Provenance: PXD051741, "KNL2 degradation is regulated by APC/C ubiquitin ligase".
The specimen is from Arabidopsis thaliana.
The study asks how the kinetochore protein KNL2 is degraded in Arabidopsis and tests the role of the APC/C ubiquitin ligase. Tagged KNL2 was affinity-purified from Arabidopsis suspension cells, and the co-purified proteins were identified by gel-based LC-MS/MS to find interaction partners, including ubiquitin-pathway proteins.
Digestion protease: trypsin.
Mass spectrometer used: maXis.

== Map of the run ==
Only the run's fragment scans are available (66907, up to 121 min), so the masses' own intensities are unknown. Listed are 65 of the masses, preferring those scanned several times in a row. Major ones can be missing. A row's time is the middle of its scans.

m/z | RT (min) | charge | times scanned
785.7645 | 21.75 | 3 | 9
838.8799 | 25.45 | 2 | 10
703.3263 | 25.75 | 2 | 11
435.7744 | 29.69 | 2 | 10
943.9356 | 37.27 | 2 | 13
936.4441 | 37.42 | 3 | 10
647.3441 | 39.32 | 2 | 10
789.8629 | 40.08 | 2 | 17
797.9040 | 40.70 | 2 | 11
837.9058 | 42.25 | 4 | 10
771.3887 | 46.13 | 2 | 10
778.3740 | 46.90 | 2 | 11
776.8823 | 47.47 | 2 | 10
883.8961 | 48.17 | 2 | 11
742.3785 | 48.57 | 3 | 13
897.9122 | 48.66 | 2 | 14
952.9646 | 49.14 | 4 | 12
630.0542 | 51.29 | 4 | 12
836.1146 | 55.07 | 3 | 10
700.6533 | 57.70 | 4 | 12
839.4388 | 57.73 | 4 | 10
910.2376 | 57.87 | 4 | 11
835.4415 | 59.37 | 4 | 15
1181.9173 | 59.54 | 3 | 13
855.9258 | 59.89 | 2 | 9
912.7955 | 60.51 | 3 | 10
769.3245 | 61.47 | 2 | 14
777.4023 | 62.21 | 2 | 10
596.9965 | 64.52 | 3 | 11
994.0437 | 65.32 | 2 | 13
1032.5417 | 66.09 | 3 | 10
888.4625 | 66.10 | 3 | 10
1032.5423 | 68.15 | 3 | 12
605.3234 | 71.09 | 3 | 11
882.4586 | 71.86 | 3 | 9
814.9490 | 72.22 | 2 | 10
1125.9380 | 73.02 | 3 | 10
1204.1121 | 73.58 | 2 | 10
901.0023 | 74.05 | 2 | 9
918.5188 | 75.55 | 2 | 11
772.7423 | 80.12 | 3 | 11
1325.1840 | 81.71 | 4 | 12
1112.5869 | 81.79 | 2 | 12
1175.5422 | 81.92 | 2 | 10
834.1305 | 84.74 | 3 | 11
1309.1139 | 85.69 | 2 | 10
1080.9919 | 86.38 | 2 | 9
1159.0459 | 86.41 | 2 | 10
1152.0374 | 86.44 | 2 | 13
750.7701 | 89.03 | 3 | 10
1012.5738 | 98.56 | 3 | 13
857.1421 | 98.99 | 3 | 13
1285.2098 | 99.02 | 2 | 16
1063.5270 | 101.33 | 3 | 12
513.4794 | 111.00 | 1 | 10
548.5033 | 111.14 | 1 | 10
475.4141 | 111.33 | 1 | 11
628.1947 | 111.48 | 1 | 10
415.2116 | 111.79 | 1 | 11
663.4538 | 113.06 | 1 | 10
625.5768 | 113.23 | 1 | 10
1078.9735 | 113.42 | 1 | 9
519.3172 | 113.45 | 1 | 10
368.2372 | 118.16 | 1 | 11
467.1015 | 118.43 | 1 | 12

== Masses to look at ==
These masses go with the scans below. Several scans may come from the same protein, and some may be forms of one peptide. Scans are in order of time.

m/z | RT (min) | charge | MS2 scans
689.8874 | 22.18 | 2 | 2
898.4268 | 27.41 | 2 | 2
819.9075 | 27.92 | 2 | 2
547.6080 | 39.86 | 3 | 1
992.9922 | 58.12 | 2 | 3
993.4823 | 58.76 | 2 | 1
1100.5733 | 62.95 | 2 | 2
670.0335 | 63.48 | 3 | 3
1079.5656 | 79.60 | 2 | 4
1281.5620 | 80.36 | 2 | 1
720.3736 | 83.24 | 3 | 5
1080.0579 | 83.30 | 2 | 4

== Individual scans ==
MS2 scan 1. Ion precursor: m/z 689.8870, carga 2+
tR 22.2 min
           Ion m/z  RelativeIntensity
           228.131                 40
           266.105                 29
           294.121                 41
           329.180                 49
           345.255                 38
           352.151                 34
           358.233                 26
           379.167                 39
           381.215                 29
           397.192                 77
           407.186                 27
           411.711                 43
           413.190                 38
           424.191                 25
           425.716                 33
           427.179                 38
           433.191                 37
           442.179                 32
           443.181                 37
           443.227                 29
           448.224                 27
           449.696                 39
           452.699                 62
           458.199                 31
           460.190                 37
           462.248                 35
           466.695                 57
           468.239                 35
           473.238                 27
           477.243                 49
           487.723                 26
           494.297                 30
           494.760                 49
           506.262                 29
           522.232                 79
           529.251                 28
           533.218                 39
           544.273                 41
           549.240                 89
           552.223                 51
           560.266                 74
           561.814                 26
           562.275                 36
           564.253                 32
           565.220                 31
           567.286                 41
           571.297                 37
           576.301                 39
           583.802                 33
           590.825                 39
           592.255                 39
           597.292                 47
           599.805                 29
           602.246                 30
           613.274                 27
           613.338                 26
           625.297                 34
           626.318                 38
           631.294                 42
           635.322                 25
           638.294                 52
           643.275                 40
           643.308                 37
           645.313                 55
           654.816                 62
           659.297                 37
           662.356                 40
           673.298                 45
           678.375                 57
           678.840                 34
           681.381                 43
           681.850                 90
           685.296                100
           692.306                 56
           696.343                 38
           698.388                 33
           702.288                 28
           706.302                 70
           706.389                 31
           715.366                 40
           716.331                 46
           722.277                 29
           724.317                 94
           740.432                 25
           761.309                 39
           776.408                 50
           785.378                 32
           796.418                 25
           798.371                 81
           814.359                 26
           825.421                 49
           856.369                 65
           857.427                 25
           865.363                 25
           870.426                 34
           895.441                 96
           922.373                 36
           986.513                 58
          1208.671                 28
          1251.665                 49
Peptide call: none found

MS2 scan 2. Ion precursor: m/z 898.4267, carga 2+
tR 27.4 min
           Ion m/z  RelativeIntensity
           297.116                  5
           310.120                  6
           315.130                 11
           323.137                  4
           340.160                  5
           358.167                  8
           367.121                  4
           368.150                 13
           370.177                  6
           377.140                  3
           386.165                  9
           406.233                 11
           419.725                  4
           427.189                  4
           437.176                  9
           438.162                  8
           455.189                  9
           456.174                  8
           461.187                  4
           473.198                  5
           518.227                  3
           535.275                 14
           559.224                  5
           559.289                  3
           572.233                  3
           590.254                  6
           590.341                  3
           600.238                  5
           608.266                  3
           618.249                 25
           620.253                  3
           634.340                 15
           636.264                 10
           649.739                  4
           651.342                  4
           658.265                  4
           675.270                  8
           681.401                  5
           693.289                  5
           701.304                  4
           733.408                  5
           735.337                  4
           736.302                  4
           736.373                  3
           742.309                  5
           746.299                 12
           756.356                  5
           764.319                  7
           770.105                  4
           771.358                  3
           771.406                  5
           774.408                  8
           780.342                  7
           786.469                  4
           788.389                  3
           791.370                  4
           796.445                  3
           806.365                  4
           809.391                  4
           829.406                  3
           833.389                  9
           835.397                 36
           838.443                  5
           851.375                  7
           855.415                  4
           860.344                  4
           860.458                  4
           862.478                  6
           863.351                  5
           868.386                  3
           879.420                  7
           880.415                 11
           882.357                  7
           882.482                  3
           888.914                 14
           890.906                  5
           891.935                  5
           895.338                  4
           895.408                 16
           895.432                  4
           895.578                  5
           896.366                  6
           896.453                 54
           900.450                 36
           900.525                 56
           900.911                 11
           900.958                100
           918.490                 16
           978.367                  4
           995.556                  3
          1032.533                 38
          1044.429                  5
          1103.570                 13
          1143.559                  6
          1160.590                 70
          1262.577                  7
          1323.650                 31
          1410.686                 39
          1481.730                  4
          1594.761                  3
Peptide call: EGGAGTYGLLPEC(+57.02)LSGSK (confidence 30%) or EGGAGTYLGLPEC(+57.02)LSGSK (confidence 20%)
Annotation for the leading candidate: 1160.590: y11, 1323.650: y12, 618.249: b7-H2O, 1103.570: y10, 315.130: b4, 636.264: b7, 455.189: b6-H2O, 675.270: b8-H2O, 780.342: y7, 1143.559: y11-NH3, 473.198: b6, 693.289: b8, 297.116: b4-H2O, 1481.730: y14, 806.365: b9, 608.266: a7

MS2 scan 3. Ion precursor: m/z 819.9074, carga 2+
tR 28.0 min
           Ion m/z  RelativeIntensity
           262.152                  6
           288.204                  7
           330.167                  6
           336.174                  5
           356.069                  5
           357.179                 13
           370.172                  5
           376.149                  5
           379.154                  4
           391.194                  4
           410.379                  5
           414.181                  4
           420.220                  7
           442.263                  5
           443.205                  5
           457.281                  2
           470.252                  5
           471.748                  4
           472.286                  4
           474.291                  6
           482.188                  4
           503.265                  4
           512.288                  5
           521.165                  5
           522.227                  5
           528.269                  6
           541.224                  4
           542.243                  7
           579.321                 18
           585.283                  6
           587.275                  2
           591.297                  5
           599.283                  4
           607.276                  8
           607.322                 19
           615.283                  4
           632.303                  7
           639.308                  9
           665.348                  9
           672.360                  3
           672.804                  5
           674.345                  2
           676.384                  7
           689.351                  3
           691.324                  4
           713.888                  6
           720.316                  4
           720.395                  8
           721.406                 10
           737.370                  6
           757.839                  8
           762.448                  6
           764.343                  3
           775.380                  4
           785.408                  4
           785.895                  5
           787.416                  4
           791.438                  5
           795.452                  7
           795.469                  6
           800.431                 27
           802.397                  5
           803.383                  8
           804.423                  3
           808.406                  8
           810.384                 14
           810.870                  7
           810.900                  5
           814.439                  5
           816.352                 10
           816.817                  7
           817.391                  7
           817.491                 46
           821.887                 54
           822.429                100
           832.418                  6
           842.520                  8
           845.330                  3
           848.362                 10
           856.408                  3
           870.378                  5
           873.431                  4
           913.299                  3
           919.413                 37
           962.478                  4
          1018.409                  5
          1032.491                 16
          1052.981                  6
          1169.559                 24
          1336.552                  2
Peptide call: LENIHIAESGPSESR (confidence 99%)
Annotation: 919.413: y9, 1169.559: y11, 607.322: b5, 1032.491: y10, 357.179: b3, 848.362: y8, 720.395: b6, 632.303: y6, 262.152: y2, 585.283: y11 2+, 442.263: a4, 791.438: b7, 810.900: precursor-H2O 2+, 470.252: b4, 615.283: y6-NH3, 391.194: y3

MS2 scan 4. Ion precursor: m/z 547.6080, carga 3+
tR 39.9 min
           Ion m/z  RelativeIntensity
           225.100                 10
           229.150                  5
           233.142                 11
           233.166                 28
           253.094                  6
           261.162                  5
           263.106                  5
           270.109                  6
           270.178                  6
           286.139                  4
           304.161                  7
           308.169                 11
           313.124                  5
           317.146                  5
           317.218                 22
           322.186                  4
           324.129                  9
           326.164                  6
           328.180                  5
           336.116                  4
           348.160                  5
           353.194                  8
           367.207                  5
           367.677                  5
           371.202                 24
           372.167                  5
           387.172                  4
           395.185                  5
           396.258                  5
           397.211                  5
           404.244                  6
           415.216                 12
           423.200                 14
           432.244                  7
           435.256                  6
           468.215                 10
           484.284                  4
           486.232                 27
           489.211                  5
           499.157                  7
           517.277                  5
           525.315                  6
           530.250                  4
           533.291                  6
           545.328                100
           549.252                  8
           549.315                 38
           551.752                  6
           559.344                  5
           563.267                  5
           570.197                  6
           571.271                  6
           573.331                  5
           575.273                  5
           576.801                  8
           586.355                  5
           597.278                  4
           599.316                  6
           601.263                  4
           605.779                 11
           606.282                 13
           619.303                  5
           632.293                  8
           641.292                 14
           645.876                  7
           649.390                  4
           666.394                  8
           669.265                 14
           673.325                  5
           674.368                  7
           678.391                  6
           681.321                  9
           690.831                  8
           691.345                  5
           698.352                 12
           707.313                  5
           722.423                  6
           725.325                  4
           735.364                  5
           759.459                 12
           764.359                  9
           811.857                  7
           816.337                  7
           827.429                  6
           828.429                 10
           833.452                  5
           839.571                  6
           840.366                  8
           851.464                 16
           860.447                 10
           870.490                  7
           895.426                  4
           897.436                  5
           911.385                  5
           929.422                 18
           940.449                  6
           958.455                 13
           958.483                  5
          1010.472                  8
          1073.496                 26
Peptide call: LFVAHDMDLIDHSK (confidence 99%)
Annotation: 233.166: a2, 486.232: y4, 1073.496: y9, 371.202: y3, 929.422: b8, 641.292: y11 2+, 423.200: internal-VAHD, 606.282: y10 2+ M+1, 958.455: y8, 605.779: y10 2+, 468.215: y4-H2O, 764.359: y13 2+, 324.129: internal-AHD, 632.293: y11-H2O 2+, 353.194: y3-H2O, 690.831: y12 2+, 499.157: internal-HDMD, 599.316: y5, 827.429: y7, 940.449: y8-H2O, 261.162: b2, 597.278: y10-NH3 2+

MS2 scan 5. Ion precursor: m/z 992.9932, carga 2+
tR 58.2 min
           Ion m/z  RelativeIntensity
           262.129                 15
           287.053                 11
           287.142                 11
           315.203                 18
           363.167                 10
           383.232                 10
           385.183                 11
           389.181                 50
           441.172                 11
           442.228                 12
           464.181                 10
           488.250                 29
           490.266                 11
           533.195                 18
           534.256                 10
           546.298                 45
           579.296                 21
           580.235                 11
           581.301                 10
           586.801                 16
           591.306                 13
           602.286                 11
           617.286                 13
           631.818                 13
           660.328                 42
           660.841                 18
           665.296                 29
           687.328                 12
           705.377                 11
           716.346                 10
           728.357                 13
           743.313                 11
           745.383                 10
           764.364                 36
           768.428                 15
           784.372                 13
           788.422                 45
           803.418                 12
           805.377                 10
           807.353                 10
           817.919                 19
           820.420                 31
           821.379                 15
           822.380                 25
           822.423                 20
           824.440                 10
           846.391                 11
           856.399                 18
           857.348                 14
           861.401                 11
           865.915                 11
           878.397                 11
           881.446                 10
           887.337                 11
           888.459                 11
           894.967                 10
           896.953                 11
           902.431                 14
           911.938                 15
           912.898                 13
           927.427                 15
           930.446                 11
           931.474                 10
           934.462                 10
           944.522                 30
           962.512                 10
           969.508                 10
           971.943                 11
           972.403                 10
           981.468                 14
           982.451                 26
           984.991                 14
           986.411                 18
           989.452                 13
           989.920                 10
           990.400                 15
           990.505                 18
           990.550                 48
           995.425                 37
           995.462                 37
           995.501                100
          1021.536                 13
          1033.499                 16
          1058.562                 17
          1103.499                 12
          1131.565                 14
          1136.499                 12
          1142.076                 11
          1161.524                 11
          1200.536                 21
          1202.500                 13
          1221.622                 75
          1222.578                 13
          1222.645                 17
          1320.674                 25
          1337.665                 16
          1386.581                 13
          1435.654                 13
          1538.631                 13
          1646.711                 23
Peptide call: ALAYDMVYNGVEIGGGSLR (confidence 90%)
Annotation: 1221.622: y12, 788.422: y8, 546.298: y6, 764.364: b7, 944.522: y10, 665.296: b6, 1320.674: y13, 856.399: y16-H2O 2+, 660.841: y13 2+, 1058.562: y11, 927.427: b8, 534.256: b5

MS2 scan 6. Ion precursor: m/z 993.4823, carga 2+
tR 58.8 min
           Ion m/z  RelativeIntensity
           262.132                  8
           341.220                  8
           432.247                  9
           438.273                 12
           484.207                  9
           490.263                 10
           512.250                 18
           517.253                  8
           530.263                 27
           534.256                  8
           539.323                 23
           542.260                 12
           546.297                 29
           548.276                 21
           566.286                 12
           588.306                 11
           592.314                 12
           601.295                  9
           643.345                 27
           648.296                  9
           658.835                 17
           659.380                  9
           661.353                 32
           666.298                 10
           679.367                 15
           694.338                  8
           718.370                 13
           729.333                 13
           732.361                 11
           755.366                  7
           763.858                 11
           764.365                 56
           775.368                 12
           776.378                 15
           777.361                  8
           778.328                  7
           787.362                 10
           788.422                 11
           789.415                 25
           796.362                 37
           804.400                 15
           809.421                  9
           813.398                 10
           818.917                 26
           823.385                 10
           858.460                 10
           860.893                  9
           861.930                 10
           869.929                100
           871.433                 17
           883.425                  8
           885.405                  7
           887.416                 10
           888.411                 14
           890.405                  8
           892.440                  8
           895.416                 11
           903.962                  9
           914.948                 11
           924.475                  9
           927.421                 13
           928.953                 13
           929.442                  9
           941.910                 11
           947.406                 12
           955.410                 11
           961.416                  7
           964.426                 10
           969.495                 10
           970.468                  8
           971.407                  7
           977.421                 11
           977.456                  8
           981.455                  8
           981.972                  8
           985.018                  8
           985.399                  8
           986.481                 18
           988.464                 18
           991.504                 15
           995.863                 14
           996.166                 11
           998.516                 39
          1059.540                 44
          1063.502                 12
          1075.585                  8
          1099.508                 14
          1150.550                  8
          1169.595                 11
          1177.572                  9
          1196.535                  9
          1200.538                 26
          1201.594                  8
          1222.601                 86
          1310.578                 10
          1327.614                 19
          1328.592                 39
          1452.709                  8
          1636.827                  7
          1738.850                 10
Against scan 5, the neutral mass is about 0.98 Da heavier. Shared peaks include scan 5's b5, b7, b8, y6 and y8. Moved by the same mass: that scan's y11 to 1059.540, y12 to 1222.601.
Peptide call: ALAYDMVYN(+0.98)GVEIGGGSLR (confidence 70%)
Annotation: 1222.601: y12, 764.365: b7, 1059.540: y11, 546.297: y6, 927.421: b8, 775.368: y15-H2O 2+, 788.422: y8, 659.380: y7, 534.256: b5, 1452.709: y14

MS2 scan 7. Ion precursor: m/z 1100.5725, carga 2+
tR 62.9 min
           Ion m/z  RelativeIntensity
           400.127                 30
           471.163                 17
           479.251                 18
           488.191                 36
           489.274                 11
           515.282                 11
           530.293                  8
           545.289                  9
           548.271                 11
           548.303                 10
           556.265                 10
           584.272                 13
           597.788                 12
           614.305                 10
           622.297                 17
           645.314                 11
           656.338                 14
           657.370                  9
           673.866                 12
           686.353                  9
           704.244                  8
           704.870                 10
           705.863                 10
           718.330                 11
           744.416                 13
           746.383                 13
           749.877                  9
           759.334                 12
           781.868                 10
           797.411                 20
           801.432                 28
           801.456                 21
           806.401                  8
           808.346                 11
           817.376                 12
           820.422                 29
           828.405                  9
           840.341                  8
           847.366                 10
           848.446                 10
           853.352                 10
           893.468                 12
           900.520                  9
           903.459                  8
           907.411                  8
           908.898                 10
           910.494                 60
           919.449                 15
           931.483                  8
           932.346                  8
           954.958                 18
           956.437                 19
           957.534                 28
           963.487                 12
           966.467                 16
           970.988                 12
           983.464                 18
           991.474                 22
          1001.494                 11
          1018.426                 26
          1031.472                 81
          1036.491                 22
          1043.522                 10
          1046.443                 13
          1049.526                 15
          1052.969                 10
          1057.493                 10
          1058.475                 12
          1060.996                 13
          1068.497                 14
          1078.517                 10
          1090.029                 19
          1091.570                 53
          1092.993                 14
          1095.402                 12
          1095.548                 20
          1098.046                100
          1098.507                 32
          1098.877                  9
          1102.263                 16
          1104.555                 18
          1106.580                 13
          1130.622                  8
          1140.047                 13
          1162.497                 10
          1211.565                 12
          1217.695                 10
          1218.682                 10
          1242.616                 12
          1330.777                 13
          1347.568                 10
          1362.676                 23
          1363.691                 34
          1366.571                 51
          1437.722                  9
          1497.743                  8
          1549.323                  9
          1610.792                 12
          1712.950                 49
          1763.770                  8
Peptide call: QC(+57.02)GAAPGDLILFGVGPVTSVNK (confidence 90%)
Annotation: 1091.570: precursor-H2O 2+, 1712.950: y17, 488.191: b5, 400.127: b4-NH3, 957.534: y10, 801.456: y8, 983.464: b10, 471.163: b5-NH3, 744.416: y7, 1330.777: y13, 548.303: y5, 853.352: b9-NH3, 1217.695: y12, 1078.517: b11-H2O, 657.370: y13-NH3 2+, 900.520: y9, 530.293: y5-H2O

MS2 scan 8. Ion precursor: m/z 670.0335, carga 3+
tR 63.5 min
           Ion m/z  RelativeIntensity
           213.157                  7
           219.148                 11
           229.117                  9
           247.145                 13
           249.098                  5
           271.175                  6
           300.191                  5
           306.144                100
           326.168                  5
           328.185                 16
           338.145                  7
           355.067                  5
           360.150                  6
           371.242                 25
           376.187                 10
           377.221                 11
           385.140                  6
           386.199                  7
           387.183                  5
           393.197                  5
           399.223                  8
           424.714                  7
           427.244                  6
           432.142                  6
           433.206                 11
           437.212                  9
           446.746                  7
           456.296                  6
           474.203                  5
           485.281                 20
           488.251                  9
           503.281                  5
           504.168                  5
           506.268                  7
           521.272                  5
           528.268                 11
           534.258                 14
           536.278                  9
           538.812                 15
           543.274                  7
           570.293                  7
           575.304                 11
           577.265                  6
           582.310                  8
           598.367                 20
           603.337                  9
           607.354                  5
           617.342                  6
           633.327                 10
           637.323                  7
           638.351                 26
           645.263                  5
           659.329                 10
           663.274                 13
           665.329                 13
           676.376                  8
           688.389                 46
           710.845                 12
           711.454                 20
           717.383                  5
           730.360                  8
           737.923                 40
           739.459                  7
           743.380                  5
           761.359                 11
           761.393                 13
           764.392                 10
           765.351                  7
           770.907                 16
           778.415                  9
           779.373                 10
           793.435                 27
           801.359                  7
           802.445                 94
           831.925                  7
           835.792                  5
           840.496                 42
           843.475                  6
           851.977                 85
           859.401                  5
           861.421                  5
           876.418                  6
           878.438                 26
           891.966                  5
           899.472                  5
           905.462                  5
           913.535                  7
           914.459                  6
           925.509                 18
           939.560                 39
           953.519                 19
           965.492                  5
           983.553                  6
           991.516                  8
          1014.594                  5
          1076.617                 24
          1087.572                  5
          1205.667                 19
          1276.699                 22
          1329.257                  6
Peptide call: TGFVEVVAEHVEILNPVR (confidence 99%)
Annotation: 306.144: b3, 802.445: y14 2+, 851.977: y15 2+, 688.389: y12 2+, 840.496: y7, 737.923: y13 2+, 939.560: y8, 793.435: y14-H2O 2+, 371.242: y3, 1076.617: y9, 1276.699: y11, 598.367: y5, 485.281: y4, 711.454: y6, 1205.667: y10, 925.509: y16 2+, 328.185: internal-VEV, 538.812: y9 2+, 534.258: b5, 247.145: internal-FV, 433.206: internal-GFVE, 219.148: internal-FV-CO, 376.187: internal-FVE, 633.327: b6, 603.337: y10 2+, 229.117: internal-VE, 437.212: internal-VAEH, 399.223: internal-EVVA, 338.145: internal-AEH, 914.459: b9-H2O, 843.475: y15-NH3 2+, 617.342: y16 3+

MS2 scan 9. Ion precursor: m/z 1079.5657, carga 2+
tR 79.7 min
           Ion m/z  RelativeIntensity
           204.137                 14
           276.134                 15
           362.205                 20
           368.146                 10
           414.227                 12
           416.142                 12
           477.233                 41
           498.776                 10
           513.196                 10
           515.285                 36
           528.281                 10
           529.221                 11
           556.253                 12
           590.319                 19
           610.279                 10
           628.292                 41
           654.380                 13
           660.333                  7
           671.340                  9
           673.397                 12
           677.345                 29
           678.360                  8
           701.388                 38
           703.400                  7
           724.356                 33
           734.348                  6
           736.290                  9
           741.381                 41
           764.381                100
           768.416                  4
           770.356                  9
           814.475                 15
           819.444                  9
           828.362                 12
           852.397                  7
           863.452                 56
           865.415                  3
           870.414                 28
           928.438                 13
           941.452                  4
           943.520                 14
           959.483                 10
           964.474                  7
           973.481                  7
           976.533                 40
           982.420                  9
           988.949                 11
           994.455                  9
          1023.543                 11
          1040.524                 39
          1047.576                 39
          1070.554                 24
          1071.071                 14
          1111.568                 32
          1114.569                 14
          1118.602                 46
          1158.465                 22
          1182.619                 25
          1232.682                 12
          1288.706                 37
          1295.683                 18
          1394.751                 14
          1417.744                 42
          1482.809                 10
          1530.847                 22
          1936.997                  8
Peptide call: VLDNGEIEGIAALVSSLDSAGK (confidence 99%)
Annotation: 764.381: y8, 863.452: y9, 1118.602: y12, 1417.744: y15, 741.381: b7, 628.292: b6, 477.233: y5, 976.533: y10, 1040.524: b10, 1047.576: y11, 1288.706: y14, 515.285: y11-H2O 2+, 724.356: b7-NH3, 1111.568: b11, 677.345: y7, 870.414: b8, 1182.619: b12, 1070.554: precursor-H2O 2+, 1530.847: y16, 362.205: y4, 590.319: y6, 1295.683: b13, 1071.071: precursor-NH3 2+, 204.137: y2, 1394.751: b14, 416.142: internal-DNGE, 610.279: b6-H2O, 1936.997: b20-H2O, 660.333: y7-NH3, 852.397: b8-H2O, 973.481: y20 2+, 964.474: y20-H2O 2+

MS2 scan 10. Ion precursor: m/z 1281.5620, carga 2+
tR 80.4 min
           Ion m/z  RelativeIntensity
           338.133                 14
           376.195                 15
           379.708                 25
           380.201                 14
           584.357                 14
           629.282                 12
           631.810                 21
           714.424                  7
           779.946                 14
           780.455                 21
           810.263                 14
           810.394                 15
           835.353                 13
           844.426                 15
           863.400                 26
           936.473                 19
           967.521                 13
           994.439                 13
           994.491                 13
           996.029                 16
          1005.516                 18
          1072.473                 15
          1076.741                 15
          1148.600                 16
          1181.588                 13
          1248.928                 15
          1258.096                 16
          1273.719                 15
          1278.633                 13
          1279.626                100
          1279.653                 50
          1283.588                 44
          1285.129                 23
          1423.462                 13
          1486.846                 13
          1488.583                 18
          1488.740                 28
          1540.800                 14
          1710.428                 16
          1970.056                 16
Peptide call: QPEFTQLDMEMAFMPMEDMLK (confidence 60%)
Annotation: 863.400: y7, 1072.473: b9-H2O, 844.426: b7, 338.133: b3-NH3, 994.439: y8

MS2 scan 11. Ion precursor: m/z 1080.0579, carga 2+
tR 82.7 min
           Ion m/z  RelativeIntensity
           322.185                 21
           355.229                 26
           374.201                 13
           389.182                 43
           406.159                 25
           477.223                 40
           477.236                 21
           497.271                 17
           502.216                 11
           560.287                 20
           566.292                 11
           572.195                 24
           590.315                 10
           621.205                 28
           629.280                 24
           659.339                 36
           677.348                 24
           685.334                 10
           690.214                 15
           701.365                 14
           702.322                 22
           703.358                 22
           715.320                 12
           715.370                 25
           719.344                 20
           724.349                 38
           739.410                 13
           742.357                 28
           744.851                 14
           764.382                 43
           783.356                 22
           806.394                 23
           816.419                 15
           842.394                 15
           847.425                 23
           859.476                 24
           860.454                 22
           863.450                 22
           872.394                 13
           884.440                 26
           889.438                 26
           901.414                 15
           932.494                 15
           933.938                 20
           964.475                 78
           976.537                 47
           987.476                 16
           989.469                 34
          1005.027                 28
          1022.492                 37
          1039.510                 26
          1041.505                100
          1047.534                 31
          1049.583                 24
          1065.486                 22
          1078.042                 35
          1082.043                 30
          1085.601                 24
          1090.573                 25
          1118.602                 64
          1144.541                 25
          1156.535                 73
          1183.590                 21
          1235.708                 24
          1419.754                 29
Compared with scan 9, the neutral mass is about 0.98 Da heavier. Recurring here: scan 9's y5, y6, y7, y8, y9, y10 and y12. Moved by the same mass: that scan's b6 to 629.280, b7 to 742.357, b10 to 1041.505, b12 to 1183.590.
Peptide call: VLDN(+0.98)GEIEGIAALVSSLDSAGK (confidence 80%)
Annotation: 1041.505: b10, 1118.602: y12, 976.537: y10, 764.382: y8, 724.349: b7-H2O, 659.339: y7-H2O, 742.357: b7, 629.280: b6, 677.348: y7, 863.450: y9, 477.236: y5, 1183.590: b12, 590.315: y6

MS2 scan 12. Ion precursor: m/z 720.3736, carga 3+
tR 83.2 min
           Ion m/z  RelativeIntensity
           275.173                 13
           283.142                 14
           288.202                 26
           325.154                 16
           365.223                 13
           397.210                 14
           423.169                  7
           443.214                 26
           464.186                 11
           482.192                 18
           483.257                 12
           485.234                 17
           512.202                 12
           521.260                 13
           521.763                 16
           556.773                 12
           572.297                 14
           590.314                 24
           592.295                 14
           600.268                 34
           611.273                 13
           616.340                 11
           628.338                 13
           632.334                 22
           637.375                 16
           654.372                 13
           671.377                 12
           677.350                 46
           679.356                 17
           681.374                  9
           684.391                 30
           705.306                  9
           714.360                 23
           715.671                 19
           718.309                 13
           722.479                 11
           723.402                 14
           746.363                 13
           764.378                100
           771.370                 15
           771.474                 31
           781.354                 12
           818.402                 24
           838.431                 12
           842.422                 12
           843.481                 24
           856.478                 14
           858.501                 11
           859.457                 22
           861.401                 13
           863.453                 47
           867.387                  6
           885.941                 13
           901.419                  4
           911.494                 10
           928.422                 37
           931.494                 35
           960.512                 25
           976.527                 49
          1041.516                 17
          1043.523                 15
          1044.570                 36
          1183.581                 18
Relative to scan 9, this peptide measures about 0.98 Da heavier. Shared peaks include scan 9's y6, y7, y8, y9 and y10. Moved by the same mass: scan 9's b10 to 1041.516, b12 to 1183.581.
Peptide call: VLDN(+0.98)GEIEGIAALVSSLDSAGK (confidence 85%)
Annotation: 764.378: y8, 976.527: y10, 863.453: y9, 677.350: y7, 928.422: b9, 443.214: b4, 590.314: y6, 714.360: precursor-H2O 3+, 1183.581: b12, 1041.516: b10, 572.297: y6-H2O, 611.273: b6-H2O, 275.173: y3, 746.363: y8-H2O, 616.340: y13 2+

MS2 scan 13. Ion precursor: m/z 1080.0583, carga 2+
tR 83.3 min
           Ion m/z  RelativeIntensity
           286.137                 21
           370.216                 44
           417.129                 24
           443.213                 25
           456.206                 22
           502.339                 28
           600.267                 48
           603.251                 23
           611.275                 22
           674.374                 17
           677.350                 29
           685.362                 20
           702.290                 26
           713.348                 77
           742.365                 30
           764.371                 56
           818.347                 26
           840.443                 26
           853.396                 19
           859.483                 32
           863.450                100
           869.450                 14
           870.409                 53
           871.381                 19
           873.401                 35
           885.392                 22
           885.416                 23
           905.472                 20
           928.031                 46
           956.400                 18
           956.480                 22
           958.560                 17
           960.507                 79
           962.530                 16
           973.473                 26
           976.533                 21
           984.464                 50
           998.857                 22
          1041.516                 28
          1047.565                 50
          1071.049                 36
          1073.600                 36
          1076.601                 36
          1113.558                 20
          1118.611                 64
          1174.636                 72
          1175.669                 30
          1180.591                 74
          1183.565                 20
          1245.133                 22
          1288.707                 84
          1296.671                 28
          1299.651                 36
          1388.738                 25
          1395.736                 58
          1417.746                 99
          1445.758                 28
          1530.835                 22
The same neutral mass as scan 12, at another charge and at about the same time. The peaks in common include scan 12's b4, b10, b12, y7, y8, y9 and y10.
Peptide call: VLDN(+0.98)GEIEGIAALVSSLDSAGK (confidence 85%)
Annotation: 863.450: y9, 1417.746: y15, 1288.707: y14, 1118.611: y12, 1395.736: b14, 764.371: y8, 1047.565: y11, 1071.049: precursor-H2O 2+, 742.365: b7, 677.350: y7, 1296.671: b13, 1041.516: b10, 443.213: b4, 1530.835: y16, 611.275: b6-H2O, 976.533: y10, 1183.565: b12, 853.396: b8-H2O

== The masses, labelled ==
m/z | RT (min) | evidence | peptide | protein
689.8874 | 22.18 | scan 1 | unassigned | -
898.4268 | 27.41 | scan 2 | EGGAGTYGLLPEC(+57.02)LSGSK (only a guess) | -
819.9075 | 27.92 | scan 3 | LENIHIAESGPSESR | At1g29350/F15D2_27 (Q8W0Z3)
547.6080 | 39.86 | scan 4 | LFVAHDMDLIDHSK | At4g33760
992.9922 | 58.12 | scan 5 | ALAYDMVYNGVEIGGGSLR | At4g33760
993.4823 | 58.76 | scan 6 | ALAYDMVYN(+0.98)GVEIGGGSLR (uncertain) | At4g33760, if the peptide is right
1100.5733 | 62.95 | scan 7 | QC(+57.02)GAAPGDLILFGVGPVTSVNK | At4g33760
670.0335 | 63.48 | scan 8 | TGFVEVVAEHVEILNPVR | At4g33760
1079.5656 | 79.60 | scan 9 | VLDNGEIEGIAALVSSLDSAGK | At4g33760
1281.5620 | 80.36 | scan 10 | QPEFTQLDMEMAFMPMEDMLK (uncertain) | At4g33760, if the peptide is right
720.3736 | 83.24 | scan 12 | VLDN(+0.98)GEIEGIAALVSSLDSAGK | At4g33760
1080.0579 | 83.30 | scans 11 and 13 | VLDN(+0.98)GEIEGIAALVSSLDSAGK | At4g33760

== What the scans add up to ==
- Scans 4, 5, 7, 8, 9, 12 and 13: 5 peptides of Aspartate--tRNA ligase, chloroplastic/mitochondrial (At4g33760, F4JJT9). These scans cover residues 163-180, 439-460, 466-487, 494-507 and 551-569 of its 664 residues. Scans 6, 10 and 11 may belong here too.